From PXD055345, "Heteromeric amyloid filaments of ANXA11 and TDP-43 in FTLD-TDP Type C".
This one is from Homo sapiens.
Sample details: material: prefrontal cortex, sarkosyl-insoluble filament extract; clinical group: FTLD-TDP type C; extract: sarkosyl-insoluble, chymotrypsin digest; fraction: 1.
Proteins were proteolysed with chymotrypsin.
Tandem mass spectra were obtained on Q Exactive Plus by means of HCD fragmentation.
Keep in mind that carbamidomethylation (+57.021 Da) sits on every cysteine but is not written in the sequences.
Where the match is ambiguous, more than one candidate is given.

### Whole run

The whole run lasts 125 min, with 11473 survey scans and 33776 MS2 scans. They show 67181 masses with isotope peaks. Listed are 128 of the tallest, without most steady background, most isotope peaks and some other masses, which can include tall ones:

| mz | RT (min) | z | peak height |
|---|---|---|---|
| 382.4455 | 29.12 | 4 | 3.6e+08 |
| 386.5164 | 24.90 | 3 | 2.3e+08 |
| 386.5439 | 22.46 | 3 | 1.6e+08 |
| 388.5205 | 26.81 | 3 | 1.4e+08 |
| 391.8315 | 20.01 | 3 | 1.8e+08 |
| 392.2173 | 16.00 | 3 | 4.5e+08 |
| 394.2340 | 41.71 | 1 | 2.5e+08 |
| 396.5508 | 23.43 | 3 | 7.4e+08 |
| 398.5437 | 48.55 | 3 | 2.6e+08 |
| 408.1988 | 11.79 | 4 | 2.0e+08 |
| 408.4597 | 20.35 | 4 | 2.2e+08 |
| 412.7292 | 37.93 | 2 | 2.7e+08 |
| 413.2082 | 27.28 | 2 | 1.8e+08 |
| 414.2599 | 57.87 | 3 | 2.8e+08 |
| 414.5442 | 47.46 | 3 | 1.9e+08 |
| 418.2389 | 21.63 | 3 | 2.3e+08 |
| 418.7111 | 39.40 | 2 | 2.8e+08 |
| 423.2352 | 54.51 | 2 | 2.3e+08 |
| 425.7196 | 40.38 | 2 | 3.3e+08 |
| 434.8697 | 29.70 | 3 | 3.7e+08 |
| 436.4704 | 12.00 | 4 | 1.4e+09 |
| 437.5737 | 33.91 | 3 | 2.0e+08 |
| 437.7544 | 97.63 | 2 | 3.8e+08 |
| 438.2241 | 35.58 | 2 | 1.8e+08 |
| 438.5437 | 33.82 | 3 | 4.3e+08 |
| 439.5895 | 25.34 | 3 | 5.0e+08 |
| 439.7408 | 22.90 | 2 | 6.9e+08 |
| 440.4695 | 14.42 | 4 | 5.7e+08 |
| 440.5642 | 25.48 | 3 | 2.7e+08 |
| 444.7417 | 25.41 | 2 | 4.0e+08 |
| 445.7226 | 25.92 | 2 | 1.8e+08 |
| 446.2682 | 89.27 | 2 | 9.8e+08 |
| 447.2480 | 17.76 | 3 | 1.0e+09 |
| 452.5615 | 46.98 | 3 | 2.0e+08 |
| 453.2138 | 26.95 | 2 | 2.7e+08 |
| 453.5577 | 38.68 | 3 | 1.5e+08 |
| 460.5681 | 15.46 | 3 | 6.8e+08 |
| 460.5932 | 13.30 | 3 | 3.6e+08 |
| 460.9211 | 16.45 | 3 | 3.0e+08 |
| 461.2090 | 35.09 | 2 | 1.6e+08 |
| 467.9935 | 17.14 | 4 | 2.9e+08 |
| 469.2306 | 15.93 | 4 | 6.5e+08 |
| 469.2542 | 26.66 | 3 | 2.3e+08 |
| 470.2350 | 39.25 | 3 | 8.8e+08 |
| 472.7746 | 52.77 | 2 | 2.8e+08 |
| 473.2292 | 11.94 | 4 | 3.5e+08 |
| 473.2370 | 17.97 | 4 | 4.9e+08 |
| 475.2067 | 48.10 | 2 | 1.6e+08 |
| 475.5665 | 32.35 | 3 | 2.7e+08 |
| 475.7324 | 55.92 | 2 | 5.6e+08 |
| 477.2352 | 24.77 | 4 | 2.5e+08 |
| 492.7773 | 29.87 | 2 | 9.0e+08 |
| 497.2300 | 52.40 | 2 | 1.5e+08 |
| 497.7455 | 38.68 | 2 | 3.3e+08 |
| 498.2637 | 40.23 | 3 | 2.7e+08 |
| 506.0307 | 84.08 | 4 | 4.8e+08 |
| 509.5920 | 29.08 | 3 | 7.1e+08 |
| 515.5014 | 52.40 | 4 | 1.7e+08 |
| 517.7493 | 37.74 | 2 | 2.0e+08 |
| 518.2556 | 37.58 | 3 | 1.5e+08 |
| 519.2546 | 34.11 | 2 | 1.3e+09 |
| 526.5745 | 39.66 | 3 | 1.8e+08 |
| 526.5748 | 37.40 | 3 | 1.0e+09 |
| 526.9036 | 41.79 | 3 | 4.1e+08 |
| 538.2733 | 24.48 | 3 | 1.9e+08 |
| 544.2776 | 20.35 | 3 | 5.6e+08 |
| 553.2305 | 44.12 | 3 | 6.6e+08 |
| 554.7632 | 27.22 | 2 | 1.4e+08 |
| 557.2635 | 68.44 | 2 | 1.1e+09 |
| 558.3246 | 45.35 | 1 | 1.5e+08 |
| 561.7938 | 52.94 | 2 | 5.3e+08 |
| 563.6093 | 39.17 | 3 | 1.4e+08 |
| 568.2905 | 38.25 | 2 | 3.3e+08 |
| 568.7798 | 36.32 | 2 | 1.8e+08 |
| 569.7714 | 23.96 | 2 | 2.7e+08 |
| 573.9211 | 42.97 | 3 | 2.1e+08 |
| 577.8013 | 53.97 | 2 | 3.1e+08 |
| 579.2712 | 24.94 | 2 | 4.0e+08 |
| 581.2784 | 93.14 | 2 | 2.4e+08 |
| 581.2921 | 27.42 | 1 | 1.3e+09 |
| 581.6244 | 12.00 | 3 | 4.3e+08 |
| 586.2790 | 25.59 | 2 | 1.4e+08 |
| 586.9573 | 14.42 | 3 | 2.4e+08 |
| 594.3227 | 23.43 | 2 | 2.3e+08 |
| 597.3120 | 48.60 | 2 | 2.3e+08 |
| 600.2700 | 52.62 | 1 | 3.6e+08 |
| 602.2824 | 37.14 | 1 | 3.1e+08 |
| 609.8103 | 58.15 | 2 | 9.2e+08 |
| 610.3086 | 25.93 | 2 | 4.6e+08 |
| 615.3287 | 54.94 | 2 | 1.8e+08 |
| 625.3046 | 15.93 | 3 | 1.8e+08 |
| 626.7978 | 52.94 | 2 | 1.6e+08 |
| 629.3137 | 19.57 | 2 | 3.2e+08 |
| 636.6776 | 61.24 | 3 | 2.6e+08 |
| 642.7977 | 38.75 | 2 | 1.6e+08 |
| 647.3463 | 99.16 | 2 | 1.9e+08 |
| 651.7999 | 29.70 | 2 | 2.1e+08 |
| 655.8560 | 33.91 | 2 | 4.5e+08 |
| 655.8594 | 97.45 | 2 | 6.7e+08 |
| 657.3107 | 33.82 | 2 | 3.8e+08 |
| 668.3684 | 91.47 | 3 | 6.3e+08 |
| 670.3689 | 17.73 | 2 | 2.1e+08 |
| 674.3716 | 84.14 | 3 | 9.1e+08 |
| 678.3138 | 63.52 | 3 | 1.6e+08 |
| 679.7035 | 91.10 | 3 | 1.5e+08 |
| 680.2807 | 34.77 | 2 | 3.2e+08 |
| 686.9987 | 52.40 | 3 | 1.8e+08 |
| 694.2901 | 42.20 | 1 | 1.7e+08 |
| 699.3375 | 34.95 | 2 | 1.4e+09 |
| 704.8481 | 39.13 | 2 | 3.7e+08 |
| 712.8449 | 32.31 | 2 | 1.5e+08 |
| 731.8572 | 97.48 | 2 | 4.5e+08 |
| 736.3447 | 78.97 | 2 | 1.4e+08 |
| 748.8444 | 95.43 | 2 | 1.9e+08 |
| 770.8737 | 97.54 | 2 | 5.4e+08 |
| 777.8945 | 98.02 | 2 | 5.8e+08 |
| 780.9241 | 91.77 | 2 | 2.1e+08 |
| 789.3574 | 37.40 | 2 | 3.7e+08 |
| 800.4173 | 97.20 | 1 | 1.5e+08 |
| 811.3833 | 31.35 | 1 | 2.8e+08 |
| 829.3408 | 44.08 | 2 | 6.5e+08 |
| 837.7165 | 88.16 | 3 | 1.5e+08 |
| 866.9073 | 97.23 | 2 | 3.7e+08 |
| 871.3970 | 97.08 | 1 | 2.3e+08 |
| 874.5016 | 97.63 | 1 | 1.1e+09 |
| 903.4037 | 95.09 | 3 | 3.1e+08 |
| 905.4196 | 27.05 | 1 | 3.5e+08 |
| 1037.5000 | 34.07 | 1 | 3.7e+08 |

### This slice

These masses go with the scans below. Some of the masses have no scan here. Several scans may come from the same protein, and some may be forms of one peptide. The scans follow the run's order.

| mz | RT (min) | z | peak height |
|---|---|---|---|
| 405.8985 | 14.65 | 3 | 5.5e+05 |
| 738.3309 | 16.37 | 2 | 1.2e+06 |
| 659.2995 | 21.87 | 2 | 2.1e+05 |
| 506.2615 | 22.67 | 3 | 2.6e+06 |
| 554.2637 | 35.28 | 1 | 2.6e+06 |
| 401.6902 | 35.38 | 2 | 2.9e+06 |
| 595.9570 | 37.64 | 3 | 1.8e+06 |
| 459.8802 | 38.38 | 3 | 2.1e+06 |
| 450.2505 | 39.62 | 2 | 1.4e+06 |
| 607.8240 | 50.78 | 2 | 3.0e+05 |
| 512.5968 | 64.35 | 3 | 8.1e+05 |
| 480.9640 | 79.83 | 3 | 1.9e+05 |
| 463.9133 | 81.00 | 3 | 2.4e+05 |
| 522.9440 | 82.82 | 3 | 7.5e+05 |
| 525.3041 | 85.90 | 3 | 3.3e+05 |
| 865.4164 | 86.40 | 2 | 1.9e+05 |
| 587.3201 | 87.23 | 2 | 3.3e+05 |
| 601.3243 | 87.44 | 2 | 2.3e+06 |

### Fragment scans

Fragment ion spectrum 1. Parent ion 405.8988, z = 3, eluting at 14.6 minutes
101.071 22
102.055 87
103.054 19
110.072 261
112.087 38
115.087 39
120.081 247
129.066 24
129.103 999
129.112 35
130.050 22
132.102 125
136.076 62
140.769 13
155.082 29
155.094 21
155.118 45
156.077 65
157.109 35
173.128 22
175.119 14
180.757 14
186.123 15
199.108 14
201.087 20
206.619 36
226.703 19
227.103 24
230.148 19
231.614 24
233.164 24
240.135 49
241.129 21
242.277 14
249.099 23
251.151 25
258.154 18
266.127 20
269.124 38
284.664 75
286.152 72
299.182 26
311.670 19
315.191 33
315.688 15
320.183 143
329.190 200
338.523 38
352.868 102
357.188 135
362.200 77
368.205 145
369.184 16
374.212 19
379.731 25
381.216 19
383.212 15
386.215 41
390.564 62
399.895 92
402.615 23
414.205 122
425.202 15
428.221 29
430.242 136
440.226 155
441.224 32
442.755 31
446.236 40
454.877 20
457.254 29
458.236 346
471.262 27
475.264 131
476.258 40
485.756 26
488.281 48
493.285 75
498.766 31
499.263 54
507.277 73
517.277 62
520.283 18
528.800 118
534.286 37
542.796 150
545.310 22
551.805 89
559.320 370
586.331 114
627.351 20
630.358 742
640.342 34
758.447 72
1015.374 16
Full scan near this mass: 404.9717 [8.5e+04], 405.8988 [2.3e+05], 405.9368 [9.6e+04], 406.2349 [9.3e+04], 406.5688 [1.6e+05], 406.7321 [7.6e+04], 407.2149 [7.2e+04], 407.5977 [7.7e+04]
Identified fragments: y6 630.358, y5 559.320, b4 458.236, b6 2+ 329.190, b4-H2O 440.226, b10 2+ 542.796, b6-H2O 2+ 320.183, a4 430.242, b3 357.188, y1 132.102, b5 586.331, prec-H2O 3+ 399.895, imm E 102.055, b5-H2O 2+ 284.664, b9 2+ 507.277, y7 758.447, b2 286.152, y4 488.281, b2-NH3 269.124, imm R-NH3 112.087, b10-NH3 2+ 534.286, a1 129.112, b6-NH3 640.342, b8 2+ 442.755, b9-NH3 2+ 498.766, y9-NH3 2+ 457.254, y4-NH3 471.262, int(AAR) 299.182, y7 2+ 379.731, int(EA) 201.087, int(TK) 230.148, a2 258.154
Ranking:
* REATKAAREAL	99%
Source protein: T-complex protein 1 subunit beta (CCT2, P78371)

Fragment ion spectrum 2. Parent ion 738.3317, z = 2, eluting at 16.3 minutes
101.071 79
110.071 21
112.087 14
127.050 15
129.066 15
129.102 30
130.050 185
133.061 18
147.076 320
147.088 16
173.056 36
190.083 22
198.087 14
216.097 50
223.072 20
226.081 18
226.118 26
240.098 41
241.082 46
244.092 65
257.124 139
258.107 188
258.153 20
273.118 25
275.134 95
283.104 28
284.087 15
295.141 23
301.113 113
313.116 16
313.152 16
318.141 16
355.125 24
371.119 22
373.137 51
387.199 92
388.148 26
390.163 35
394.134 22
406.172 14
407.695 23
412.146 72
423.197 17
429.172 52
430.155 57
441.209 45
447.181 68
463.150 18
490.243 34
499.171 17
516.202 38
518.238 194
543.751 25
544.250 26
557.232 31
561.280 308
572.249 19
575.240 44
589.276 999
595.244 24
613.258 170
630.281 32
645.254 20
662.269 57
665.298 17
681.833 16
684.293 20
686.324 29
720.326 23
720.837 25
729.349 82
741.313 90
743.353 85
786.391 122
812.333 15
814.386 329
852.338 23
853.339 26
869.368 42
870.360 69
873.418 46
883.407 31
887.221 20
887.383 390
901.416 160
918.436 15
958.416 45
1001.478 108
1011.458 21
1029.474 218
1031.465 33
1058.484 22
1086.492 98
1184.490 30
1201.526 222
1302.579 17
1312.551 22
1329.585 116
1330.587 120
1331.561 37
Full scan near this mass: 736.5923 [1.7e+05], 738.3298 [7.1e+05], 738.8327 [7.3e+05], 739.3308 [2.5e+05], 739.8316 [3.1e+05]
Identified fragments: b5 589.276, y9 887.383, b8 814.386, y1 147.076, a5 561.280, b12 1201.526, b10 1029.474, b4 518.238, y2-NH3 258.107, y1-NH3 130.050, b9 901.416, y2-H2O 257.124, a8 786.391, b13 M+1 1330.587, b13 1329.585, int(QGD) 301.113, a10 1001.478, b11 1086.492, y2 275.134, b3 387.199, b7 743.353, imm Q 101.071, y9-NH3 870.360, y4 447.181, int(DQ) 244.092, y6 662.269, y4-NH3 430.155, y4-H2O 429.172, y3-NH3 373.137, int(SQ) 216.097, a9 873.418, int(PGASQ) 441.209, y10 958.416, y5 575.240, y9-H2O 869.368, int(GD) 173.056, y3 390.163, a4 490.243, y5-H2O 557.232, b9-H2O 883.407, b12-NH3 1184.490, b6 686.324, int(APG) 226.118, int(SQGD) 388.148, b11 2+ M+1 544.250, b11 2+ 543.751, int(SQG) 273.118, b8 2+ 407.695, b13-NH3 1312.551, b10-H2O 1011.458, y6-NH3 645.254, b2 258.153, b5-NH3 572.249, b13 2+ 665.298, int(PGAS) 313.152, y1-H2O 129.066, imm R-NH3 112.087, int(SQ-H2O) 198.087
Ranking:
* RTEMAPGASQGDQQ	99%
Source protein: CKLF-like MARVEL transmembrane domain-containing protein 5 (CMTM5, Q96DZ9)

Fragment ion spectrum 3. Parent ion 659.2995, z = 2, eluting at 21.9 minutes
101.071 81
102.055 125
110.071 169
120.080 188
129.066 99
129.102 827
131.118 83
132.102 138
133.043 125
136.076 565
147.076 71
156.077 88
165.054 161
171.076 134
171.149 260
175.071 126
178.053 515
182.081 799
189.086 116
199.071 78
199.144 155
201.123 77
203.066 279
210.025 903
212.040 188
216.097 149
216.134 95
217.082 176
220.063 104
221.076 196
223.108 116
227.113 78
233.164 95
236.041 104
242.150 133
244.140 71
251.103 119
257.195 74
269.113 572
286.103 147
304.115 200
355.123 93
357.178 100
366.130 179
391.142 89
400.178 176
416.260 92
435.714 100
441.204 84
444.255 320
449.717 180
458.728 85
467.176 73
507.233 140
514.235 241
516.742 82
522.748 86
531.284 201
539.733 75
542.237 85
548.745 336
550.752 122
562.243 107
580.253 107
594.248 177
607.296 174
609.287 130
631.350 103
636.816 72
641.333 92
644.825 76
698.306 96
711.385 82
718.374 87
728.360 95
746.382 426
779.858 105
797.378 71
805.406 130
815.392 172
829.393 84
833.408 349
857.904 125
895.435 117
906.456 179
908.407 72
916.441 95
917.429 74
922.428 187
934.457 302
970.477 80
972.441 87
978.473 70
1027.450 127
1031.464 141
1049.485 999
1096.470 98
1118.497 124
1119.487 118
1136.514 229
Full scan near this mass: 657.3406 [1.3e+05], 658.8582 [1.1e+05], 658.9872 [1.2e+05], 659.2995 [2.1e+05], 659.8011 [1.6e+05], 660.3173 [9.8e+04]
Identified fragments: b10 1049.485, y1 182.081, y2 269.113, imm Y 136.076, b7 746.382, b8 833.408, b4 444.255, b9 934.457, b11 1136.514, b5 531.284, int(STD) 304.115, a9 906.456, y3-H2O 366.130, b8-H2O 815.392, int(STD-H2O) 286.103, b10-H2O 1031.464, b11-H2O 1118.497, y2-H2O 251.103, b11-NH3 1119.487, b9-H2O 916.441, a4 416.260, b6-H2O 641.333, int(SSTD) 391.142, b9-H2O 2+ 458.728, imm Q 101.071, b2-NH3 227.113, b9-NH3 917.429, y4-H2O 467.176, b2 244.140
Ranking:
* SRSISQSSTDSY	99%
Source protein: S-adenosylhomocysteine hydrolase-like protein 1 (AHCYL1, O43865) (or a close relative)

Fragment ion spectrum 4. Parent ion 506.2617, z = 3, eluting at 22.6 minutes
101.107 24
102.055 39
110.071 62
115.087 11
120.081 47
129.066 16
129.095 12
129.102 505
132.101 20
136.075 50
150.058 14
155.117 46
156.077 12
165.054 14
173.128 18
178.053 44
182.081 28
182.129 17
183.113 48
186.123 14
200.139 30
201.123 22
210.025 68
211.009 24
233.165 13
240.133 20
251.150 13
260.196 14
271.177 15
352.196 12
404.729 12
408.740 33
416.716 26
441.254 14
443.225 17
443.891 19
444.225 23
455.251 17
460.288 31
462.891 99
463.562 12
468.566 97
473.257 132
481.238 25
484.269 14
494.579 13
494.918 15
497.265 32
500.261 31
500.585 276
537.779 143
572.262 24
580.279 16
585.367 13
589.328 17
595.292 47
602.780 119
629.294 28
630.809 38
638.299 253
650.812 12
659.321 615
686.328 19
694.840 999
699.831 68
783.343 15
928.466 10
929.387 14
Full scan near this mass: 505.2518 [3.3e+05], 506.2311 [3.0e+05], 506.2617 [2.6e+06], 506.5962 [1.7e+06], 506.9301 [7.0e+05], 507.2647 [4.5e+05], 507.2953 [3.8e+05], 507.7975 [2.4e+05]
Identified fragments: y13 2+ 694.840, y12 2+ 659.321, prec-NH3 3+ 500.585, y9 2+ 537.779, y8 2+ 473.257, b2-NH3 183.113, b3-H2O 2+ 120.081, y10 2+ 595.292, imm E 102.055, y11 2+ 630.809, y7 2+ 408.740, y4 460.288, prec-H2O 3+ 500.261, b2 200.139, b6 572.262, a1 101.107, b3-NH3 240.133, y1 132.101, y13-NH3 2+ 686.328, y5 589.328, b5 443.225, b2-H2O 182.129, int(AG) 129.066, y2-NH3 271.177, y13 3+ 463.562, y12-NH3 2+ 650.812
Ranking:
* KAGADEERAETARL	99%
Source protein: T-complex protein 1 subunit beta (CCT2, P78371)

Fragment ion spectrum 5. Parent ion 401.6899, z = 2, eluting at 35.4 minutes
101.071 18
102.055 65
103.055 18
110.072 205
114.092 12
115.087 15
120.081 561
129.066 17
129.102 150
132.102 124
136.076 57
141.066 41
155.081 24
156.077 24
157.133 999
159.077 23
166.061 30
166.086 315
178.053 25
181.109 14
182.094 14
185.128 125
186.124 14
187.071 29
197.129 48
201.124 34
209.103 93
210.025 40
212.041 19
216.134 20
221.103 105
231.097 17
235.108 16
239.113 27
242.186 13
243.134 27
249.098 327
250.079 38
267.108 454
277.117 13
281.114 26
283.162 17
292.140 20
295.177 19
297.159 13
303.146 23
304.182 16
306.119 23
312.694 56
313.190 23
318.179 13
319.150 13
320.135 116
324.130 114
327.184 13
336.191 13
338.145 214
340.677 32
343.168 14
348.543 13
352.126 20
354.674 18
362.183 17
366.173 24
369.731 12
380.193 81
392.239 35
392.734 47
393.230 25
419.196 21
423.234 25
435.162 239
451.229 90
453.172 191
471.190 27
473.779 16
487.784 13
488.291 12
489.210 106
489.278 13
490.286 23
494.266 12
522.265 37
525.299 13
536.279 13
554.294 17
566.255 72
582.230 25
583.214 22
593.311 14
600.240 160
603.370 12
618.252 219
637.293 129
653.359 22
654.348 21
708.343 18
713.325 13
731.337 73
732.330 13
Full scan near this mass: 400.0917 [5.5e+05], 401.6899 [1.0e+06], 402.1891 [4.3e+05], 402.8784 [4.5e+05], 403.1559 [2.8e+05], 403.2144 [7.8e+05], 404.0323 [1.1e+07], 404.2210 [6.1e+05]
Identified fragments: a2 157.133, imm F 120.081, int(EH) 267.108, int(EH-H2O) 249.098, y1 166.086, y5 618.252, int(EHA) 338.145, imm H 110.072, int(EHAD) 453.172, y5-H2O 600.240, b6 637.293, b2 185.128, int(EHA-H2O) 320.135, int(HAD) 324.130, y4 489.210, int(HA) 209.103, b4 451.229, int(IEH) 380.193, y6 731.337, imm E 102.055, b5 522.265, int(AD) 187.071, int(EH-CO) 239.113, int(IE) 243.134, y2 281.114, a4 423.234, y6 2+ 366.173, int(AD-CO) 159.077, int(IEH-H2O) 362.183, int(HA-CO) 181.109, y6-H2O 713.325, b6 2+ 319.150
Ranking:
* AIEHADF	99%
Source protein: T-complex protein 1 subunit beta (CCT2, P78371)

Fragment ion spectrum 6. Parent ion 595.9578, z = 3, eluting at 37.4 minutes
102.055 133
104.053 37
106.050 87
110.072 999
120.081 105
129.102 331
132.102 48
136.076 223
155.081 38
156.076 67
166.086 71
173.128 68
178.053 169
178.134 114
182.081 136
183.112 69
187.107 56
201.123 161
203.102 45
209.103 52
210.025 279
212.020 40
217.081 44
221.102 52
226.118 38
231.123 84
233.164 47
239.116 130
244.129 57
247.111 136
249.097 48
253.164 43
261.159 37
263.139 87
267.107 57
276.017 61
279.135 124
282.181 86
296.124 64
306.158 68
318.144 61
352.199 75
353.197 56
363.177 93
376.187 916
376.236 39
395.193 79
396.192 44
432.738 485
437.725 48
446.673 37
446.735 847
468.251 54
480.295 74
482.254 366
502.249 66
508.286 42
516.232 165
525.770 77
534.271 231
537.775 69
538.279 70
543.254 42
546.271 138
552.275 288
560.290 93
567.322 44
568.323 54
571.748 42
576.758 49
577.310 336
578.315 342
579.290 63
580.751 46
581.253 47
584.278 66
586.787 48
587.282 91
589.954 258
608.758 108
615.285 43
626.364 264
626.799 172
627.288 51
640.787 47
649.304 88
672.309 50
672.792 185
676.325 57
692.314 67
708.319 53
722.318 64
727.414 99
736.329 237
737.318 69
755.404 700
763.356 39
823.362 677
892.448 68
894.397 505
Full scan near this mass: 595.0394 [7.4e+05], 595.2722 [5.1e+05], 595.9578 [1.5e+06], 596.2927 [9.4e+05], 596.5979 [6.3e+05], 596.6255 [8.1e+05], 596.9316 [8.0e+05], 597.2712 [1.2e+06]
Identified fragments: imm H 110.072, b7 2+ 446.735, b6 755.404, y7 823.362, y8 894.397, b8 2+ 482.254, b5 626.364, prec-H2O 3+ 589.954, y6 736.329, y4 534.271, b11 2+ 626.799, y9 2+ 516.232, imm E 102.055, a6 727.414, b9 2+ 525.770, b4-NH3 480.295, y2 306.158, int(EH) 267.107, int(HA) 209.103, b7-H2O 2+ 437.725, int(EH-H2O) 249.097, y10 2+ M+1 581.253, y10 2+ 580.751, b2-NH3 253.164, y10-H2O 2+ 571.748, imm M 104.053
Ranking:
* IRNIEEHASSDVERM	99%
Source protein: Ras-related protein Rab-8B (RAB8B, Q92930)

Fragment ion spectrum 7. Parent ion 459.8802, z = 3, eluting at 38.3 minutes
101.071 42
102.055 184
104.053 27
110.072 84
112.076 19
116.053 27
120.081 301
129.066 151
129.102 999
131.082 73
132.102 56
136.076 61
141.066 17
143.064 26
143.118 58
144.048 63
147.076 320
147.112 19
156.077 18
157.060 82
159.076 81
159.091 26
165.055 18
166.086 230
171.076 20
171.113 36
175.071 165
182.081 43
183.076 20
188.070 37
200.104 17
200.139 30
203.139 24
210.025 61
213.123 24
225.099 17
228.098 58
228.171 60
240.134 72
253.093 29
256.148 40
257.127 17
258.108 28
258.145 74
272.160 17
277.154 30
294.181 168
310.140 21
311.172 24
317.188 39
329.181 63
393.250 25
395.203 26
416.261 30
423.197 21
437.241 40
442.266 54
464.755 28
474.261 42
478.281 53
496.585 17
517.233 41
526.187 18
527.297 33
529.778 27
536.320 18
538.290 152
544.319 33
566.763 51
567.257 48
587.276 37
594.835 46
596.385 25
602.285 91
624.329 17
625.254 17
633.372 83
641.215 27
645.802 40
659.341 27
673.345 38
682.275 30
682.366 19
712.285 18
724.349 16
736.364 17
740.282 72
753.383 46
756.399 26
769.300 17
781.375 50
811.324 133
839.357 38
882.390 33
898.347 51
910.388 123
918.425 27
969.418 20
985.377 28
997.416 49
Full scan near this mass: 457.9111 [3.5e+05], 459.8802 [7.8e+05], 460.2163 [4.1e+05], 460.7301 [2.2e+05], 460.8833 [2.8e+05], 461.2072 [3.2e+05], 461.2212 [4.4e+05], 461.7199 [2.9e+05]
Identified fragments: a2 147.076, imm F 120.081, y1 166.086, imm E 102.055, y2 294.181, b2 175.071, y11 2+ 602.285, imm H 110.072, b2-H2O 157.060, int(SAV) 258.145, int(SAV-H2O) 240.134, b3-H2O 228.098, y10 2+ 566.763, y7 781.375, y9 2+ 517.233, y12 2+ 645.802, y2-NH3 277.154, b10 985.377, y8 918.425, y3 393.250, int(AVDH) 423.197, y6 724.349
Ranking:
* SSAVDHGSDEVKF	99%
Source protein: T-complex protein 1 subunit beta (CCT2, P78371)

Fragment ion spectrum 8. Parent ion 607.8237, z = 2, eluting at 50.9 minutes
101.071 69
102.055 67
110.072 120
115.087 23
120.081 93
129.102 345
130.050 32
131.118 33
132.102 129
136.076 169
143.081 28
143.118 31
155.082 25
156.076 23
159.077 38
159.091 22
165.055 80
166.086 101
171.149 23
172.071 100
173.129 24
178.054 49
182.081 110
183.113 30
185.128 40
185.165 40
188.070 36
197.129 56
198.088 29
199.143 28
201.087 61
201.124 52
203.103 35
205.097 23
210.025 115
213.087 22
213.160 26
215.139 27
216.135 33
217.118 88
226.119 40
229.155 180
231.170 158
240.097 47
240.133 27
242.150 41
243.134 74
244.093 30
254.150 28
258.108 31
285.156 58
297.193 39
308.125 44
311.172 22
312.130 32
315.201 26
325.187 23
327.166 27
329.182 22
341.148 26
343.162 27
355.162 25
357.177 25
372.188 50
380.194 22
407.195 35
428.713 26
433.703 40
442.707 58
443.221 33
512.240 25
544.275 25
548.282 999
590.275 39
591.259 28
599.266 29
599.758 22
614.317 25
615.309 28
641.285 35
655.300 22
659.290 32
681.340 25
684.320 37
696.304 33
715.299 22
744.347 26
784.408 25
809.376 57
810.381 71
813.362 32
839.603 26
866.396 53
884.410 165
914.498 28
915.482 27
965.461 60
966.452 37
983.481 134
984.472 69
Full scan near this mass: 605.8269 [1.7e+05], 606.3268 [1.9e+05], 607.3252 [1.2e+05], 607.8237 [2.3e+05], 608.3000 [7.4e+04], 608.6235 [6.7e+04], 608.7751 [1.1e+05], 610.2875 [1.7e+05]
Identified fragments: b9 884.410, y2 231.170, b10 983.481, y1 132.102, imm Q 101.071, a1 102.055, b2 201.087, b10-H2O 965.461, b9 2+ 442.707, b9-H2O 866.396, b9-H2O 2+ 433.703, b10-NH3 966.452, b6-H2O 641.285, b8 2+ 407.195, b6 659.290, b8 813.362, y2-H2O 213.160, b5 544.275, b3 329.182, b3-H2O 311.172
Ranking:
* EAKSQDPGAVVL with an M+1 precursor	99%
Source protein: Phospholipid-transporting ATPase IA (ATP8A1, Q9Y2Q0)

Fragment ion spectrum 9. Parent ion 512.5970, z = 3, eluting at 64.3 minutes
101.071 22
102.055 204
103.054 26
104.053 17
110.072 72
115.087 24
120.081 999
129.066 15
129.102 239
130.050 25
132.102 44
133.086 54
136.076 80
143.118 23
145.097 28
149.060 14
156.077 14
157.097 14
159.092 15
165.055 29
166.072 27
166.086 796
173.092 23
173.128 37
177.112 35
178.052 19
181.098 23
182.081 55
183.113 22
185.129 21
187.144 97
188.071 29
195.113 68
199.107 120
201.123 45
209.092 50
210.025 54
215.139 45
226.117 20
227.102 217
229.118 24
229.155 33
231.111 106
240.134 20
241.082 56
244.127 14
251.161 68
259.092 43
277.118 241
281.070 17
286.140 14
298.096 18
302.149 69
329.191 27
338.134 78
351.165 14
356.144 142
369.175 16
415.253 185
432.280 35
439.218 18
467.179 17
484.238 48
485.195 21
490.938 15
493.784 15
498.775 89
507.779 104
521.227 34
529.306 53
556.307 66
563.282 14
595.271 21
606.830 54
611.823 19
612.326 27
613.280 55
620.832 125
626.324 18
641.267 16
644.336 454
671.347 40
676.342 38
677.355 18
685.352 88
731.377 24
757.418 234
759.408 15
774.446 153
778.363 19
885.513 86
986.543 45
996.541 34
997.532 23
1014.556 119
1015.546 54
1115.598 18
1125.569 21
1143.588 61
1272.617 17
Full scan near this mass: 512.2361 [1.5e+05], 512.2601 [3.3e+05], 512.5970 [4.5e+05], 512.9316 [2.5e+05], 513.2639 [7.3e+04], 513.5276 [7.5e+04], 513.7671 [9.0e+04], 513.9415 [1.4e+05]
Identified fragments: imm F 120.081, y1 166.086, b6 644.336, y2-H2O 277.118, b7 757.418, int(EP) 227.102, imm E 102.055, int(EPE) 356.144, b11 2+ 620.832, int(EP-CO) 199.107, b9 1014.556, b9 2+ 507.779, b9-H2O 2+ 498.775, b12 2+ 685.352, b8 885.513, int(EPE-H2O) 338.134, b10 2+ 556.307, int(EE-H2O) 241.082, b5 529.306, int(EP-H2O) 209.092, int(KEPE) 484.238, int(SL) 201.123, int(EE) 259.092, b12-H2O 2+ 676.342, int(SL-CO) 173.128, y4 521.227, b9-H2O 996.541, a2 145.097, b3 329.191, b11-H2O 2+ M+1 612.326, int(LD) 229.118, b9-NH3 997.532, b2 173.092, int(SL-H2O) 183.113, y6 778.363, b11-H2O 2+ 611.823, b6-H2O 626.324
Ranking:
* ATRSLDIKEPEEF with an M+1 precursor	99%
Source protein: FSD1-like protein (FSD1L, Q9BXM9)

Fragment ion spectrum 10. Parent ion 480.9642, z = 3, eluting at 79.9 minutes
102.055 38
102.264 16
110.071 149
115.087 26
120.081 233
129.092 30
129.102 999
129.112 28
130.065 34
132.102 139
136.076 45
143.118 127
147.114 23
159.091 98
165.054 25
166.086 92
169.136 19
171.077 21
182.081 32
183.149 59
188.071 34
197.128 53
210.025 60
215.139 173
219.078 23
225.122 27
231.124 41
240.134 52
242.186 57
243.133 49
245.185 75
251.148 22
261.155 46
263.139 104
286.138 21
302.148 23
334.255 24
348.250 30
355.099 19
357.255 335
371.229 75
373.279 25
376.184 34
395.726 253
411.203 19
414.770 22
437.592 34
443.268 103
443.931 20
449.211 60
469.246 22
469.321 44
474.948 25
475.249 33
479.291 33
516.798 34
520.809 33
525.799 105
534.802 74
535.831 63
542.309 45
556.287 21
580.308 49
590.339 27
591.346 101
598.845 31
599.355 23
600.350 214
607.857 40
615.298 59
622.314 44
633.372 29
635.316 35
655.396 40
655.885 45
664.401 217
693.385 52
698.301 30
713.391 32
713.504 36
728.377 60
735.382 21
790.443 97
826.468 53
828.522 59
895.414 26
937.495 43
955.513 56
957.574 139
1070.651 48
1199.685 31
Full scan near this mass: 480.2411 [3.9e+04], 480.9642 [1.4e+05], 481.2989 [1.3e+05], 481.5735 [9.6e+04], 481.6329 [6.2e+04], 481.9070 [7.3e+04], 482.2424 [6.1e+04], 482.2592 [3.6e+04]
Identified fragments: y6 2+ 357.255, y11 2+ 664.401, y10 2+ 600.350, y1 132.102, y8 957.574, b9-H2O 2+ 525.799, y11 3+ 443.268, y10-H2O 2+ 591.346, y2 245.185, b3 371.229, b9 2+ 534.802, y9 2+ 535.831, b6 728.377, y7 828.522, b2 242.186, y9 1070.651, y11-NH3 2+ 655.885, int(LRAK) 469.321, b11 2+ 655.396, imm E 102.055, y6 713.504, y8 2+ 479.291, y10 1199.685, b10 2+ 598.845, imm R 129.112, b10-NH3 2+ 590.339, y3 373.279, y7 2+ 414.770
Ranking:
* IKEIEDLRAKLL	99%
Source protein: Kinesin-like protein KIF21A (KIF21A, Q7Z4S6)

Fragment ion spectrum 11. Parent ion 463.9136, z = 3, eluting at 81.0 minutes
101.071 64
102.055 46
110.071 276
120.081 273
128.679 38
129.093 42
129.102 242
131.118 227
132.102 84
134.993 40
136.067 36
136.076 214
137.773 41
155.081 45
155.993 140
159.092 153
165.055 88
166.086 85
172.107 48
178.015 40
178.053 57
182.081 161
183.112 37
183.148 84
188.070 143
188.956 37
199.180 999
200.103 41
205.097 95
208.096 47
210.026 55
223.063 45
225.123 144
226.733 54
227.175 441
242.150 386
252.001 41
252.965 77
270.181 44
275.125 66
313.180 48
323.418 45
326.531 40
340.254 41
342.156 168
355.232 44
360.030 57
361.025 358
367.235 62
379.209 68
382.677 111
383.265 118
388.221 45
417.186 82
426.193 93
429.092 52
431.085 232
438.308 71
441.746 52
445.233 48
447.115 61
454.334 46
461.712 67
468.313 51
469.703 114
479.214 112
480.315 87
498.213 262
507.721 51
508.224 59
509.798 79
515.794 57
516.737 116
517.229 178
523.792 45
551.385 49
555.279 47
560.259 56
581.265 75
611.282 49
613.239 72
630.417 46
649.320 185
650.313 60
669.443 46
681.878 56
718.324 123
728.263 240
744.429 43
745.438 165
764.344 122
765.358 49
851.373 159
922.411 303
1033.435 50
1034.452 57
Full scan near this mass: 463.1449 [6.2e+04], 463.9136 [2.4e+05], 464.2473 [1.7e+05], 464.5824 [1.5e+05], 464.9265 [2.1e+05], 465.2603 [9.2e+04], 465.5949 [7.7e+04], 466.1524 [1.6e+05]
Identified fragments: a2 199.180, b2 227.175, y8 922.411, imm H 110.071, y5 649.320, y9-NH3 2+ 517.229, y2 342.156, y7 851.373, imm W 159.092, y6 764.344, y9-H2O 2+ 516.737, y3 479.214, y6 2+ 382.677, y1 205.097, y7 2+ 426.193, y7-H2O 2+ 417.186, y8 2+ 461.712, imm Q 101.071, b10-H2O 2+ 515.794, b4 468.313, y9-NH3 1033.435, int(GIHH) 445.233, int(LLQ) 355.232, b3 340.254
Ranking:
* LLLQASDGIHHW	99%
Source protein: Bis(5'-nucleosyl)-tetraphosphatase [asymmetrical] (NUDT2, P50583)

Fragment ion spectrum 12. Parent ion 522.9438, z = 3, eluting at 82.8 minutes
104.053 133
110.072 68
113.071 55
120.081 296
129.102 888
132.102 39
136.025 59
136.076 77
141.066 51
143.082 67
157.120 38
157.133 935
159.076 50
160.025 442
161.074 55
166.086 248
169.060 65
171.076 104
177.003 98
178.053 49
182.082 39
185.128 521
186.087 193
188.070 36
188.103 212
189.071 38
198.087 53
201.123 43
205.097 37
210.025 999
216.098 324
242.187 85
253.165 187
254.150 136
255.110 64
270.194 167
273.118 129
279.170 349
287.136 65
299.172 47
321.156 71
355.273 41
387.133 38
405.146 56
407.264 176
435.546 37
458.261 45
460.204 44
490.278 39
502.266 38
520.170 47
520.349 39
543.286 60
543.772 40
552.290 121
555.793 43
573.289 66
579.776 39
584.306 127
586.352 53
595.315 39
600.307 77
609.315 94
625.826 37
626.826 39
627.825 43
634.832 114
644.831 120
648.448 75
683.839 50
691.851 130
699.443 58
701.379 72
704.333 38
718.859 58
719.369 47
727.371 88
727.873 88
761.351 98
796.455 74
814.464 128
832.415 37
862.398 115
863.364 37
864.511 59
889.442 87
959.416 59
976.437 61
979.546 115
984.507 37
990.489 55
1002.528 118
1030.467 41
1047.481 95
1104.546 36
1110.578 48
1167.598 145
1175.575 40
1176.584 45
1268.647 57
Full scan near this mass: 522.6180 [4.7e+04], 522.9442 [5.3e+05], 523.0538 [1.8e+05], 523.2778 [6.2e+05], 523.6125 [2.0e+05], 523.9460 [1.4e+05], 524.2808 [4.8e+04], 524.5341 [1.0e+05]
Identified fragments: a2 157.133, b2 185.128, y2 279.170, imm F 120.081, y1 166.086, y3 407.264, y10 1167.598, imm M 104.053, y12 2+ 691.851, int(NTG) 273.118, y10 2+ 584.306, b12 2+ 644.831, y8 979.546, y11 2+ 634.832, b10 1047.481, y13 2+ M+1 727.873, y13 2+ 727.371, y5 648.448, b13 2+ 701.379, int(ANT) 287.136, int(NTG-H2O) 255.110, y7 864.511, y13-NH3 2+ 718.859, y11 1268.647, int(TGMD) 405.146, y9 1110.578, b3 299.172, int(TDKI) 458.261, int(DTDK) 460.204, y9 2+ 555.793, int(IKI) 355.273, y8 2+ 490.278, y4 520.349, y11-H2O 2+ 625.826
Ranking:
* IANTGMDTDKIKIF	99%
Source protein: T-complex protein 1 subunit beta (CCT2, P78371)

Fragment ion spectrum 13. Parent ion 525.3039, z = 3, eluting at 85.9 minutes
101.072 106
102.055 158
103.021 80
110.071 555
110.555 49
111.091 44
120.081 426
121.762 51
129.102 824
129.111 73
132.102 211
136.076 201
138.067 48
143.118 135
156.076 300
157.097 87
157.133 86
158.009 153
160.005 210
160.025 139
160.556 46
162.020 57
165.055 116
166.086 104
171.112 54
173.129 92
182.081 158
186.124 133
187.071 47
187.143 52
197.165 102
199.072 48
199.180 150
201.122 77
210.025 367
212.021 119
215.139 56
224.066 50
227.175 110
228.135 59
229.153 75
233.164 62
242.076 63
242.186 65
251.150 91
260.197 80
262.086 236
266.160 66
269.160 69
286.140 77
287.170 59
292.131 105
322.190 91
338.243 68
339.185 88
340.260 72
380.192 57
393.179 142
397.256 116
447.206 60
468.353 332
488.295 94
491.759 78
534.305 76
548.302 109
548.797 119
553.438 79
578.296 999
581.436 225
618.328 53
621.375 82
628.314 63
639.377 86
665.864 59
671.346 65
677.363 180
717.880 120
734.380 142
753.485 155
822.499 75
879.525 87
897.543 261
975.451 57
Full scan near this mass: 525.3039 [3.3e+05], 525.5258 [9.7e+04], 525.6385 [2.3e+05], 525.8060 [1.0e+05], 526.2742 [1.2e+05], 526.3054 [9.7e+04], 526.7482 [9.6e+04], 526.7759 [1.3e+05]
Identified fragments: y5 578.296, b4 468.353, b9 897.543, b5 581.436, y1 132.102, y6 677.363, b7 753.485, y3 393.179, y7 734.380, y2 292.131, y6 2+ 339.185, b9-H2O 879.525, a5 553.438, int(IGD) 286.140, b8-H2O 822.499, int(LLL) 340.260, int(GKT-H2O) 269.160, b3-NH3 338.243, b2 242.186, int(GKT) 287.170, y10-H2O 975.451
Ranking:
* KLLLIGDSGVGKTCL	99%
Source protein: Ras-related protein Rab-8B (RAB8B, Q92930) (or a close relative)

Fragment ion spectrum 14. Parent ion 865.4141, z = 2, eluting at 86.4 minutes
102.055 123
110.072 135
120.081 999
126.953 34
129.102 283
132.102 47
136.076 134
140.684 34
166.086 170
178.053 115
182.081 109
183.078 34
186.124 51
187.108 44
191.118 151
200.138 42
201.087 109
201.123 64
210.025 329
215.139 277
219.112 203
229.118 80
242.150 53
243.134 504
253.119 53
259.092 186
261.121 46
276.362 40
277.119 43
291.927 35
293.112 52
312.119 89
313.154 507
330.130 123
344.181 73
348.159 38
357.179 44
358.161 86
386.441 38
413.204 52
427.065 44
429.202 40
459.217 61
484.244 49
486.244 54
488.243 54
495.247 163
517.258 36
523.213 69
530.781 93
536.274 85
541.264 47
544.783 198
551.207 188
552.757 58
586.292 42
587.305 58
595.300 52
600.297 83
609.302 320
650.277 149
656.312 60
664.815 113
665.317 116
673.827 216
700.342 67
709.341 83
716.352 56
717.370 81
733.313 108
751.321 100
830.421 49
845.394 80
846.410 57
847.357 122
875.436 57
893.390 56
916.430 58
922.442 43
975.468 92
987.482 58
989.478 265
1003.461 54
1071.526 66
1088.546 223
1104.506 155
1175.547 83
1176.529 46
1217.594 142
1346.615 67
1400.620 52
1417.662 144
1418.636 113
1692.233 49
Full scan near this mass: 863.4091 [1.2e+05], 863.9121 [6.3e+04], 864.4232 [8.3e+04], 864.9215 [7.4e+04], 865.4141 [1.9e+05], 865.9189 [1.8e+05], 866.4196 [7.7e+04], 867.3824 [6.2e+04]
Identified fragments: imm F 120.081, y2 313.154, b2 243.134, b12 2+ 609.302, a2 215.139, b10 989.478, b11 1088.546, b13 2+ 673.827, int(AF) 219.112, b11 2+ 544.783, int(EE) 259.092, y1 166.086, b10 2+ 495.247, int(AF-CO) 191.118, b14 1417.662, b12 1217.594, int(EEA) 330.130, imm E 102.055, b13-NH3 2+ 665.317, b13-H2O 2+ 664.815, int(EA) 201.087, int(EEA-H2O) 312.119, int(VEE) 358.161, b11-NH3 2+ 536.274, b14 2+ 709.341, b12-H2O 2+ 600.297, b7 717.370, int(VE) 229.118, b3 344.181, b7-NH3 700.342, b11-NH3 1071.526, int(VE-CO) 201.123, b9 875.436, b10-H2O 2+ 486.244, b4-H2O 413.204, b5-H2O 484.244, int(AK) 200.138
Ranking:
* LETSAKSSANVEEAFF	99%
Source protein: Ras-related protein Rab-8B (RAB8B, Q92930)

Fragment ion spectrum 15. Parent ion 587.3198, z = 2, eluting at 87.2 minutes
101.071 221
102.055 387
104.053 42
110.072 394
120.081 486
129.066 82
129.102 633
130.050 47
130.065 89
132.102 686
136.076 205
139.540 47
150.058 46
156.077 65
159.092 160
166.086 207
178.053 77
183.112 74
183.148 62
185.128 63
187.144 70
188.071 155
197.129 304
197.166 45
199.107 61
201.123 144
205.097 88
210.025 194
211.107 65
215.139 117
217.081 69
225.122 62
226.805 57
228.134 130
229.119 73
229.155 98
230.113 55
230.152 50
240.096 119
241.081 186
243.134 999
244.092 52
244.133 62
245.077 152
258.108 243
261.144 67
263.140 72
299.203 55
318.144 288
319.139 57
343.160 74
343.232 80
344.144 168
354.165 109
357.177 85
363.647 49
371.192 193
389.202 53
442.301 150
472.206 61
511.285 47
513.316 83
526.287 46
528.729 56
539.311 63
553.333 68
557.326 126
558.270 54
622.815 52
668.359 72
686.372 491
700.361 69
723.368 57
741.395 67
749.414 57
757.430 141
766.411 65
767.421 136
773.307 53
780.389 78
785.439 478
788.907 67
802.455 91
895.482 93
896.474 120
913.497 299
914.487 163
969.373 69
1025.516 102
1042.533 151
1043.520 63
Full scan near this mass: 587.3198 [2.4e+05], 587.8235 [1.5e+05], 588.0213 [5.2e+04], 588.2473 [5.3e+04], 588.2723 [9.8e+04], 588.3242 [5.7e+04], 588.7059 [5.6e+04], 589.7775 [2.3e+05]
Identified fragments: y2-H2O 243.134, y1 132.102, b6 686.372, b7 785.439, imm E 102.055, b8 913.497, imm Q 101.071, y3-H2O 371.192, int(VDE) 344.144, b9 1042.533, b4 442.301, b7-H2O 767.421, b5 557.326, b8-NH3 896.474, b9-NH3 1025.516, b8-H2O 895.482, int(EVQ) 357.177, b3 343.232, b6-H2O 668.359, y2 261.144, b5-H2O 539.311, int(DEVQ) 472.206, y3 389.202, b2 230.152
Ranking:
* KTLVDEVQEL	99%
Source protein: Phospholipid-transporting ATPase IA (ATP8A1, Q9Y2Q0)

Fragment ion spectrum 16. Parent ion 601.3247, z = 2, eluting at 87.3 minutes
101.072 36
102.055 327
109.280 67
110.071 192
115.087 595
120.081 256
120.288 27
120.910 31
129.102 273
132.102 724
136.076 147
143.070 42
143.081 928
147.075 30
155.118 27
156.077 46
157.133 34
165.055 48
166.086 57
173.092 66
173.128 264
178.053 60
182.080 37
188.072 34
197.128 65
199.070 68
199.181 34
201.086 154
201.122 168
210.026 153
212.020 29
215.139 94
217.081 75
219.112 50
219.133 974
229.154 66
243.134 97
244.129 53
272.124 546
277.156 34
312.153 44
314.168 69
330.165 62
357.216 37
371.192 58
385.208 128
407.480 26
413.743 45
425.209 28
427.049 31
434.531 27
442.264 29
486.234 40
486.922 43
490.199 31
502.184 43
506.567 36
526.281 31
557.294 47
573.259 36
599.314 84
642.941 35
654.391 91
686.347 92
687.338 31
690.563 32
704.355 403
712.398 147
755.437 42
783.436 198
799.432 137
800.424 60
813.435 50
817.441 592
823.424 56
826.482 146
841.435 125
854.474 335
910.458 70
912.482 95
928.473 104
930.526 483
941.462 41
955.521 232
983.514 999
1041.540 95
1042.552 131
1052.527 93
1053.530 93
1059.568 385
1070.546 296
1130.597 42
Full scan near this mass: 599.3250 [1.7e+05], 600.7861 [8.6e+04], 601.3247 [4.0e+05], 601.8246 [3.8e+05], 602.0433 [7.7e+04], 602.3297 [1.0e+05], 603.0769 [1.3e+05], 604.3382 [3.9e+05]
Identified fragments: b9 983.514, y2 219.133, b2 143.081, y1 132.102, a2 115.087, y7 817.441, b3 272.124, y8 930.526, y6 704.355, y9 1059.568, b8 854.474, imm E 102.055, b10 1070.546, a9 955.521, b7 783.436, y2-H2O 201.122, int(AE) 201.086, a8 826.482, y7-H2O 799.432, a10 1042.552, b4 385.208, int(EL) 243.134, int(EL-CO) 215.139, b10-H2O M+1 1053.530, b10-H2O 1052.527, y6-H2O 686.347, b6 654.391, int(ES) 217.081, int(AEL) 314.168, int(ES-H2O) 199.070, int(AE-CO) 173.092, y3-H2O 330.165, a3 244.129, y10-NH3 2+ 557.294, a7 755.437, y10 1130.597, a4 357.216
Ranking:
* AAELLREAESL	99%
Source protein: T-complex protein 1 subunit beta (CCT2, P78371)

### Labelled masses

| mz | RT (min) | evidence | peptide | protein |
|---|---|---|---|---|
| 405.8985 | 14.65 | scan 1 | REATKAAREAL | CCT2 |
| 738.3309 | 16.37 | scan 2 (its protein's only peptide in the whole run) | RTEMAPGASQGDQQ | CMTM5 (rests on one peptide) |
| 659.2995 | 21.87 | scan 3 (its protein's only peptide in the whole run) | SRSISQSSTDSY | AHCYL1 (or a close relative) (rests on one peptide) |
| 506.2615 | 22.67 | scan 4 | KAGADEERAETARL | CCT2 |
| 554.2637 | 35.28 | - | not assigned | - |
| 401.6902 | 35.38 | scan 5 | AIEHADF | CCT2 |
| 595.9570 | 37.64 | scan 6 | IRNIEEHASSDVERM | RAB8B |
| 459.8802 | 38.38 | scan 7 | SSAVDHGSDEVKF | CCT2 |
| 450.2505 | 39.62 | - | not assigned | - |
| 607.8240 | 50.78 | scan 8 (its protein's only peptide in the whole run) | EAKSQDPGAVVL with an M+1 precursor | ATP8A1 (rests on one peptide) |
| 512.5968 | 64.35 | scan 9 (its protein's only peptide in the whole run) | ATRSLDIKEPEEF with an M+1 precursor | FSD1L (rests on one peptide) |
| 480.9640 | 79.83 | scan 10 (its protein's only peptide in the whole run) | IKEIEDLRAKLL | KIF21A (rests on one peptide) |
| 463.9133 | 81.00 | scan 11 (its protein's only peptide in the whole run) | LLLQASDGIHHW | NUDT2 (rests on one peptide) |
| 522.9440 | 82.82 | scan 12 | IANTGMDTDKIKIF | CCT2 |
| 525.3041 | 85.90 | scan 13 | KLLLIGDSGVGKTCL | RAB8B (or a close relative) |
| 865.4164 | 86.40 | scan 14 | LETSAKSSANVEEAFF | RAB8B |
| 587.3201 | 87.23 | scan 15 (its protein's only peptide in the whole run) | KTLVDEVQEL | ATP8A1 (rests on one peptide) |
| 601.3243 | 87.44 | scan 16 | AAELLREAESL | CCT2 |

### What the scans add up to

- Scans 1, 4, 5, 7, 12 and 16: 6 peptides of T-complex protein 1 subunit beta (CCT2, P78371). These scans cover residues 13-26, 106-116, 131-141, 143-155, 239-252 and 311-317 of its 535 residues.
- Scans 6, 13 and 14: 3 peptides of Ras-related protein Rab-8B (RAB8B, Q92930). These scans cover residues 10-24, 103-117 and 148-163 of its 207 residues. 1 of the peptides could also come from a close relative.
- Scans 8 and 15: 2 peptides of Phospholipid-transporting ATPase IA (ATP8A1, Q9Y2Q0). These scans cover residues 1078-1099 of its 1164 residues.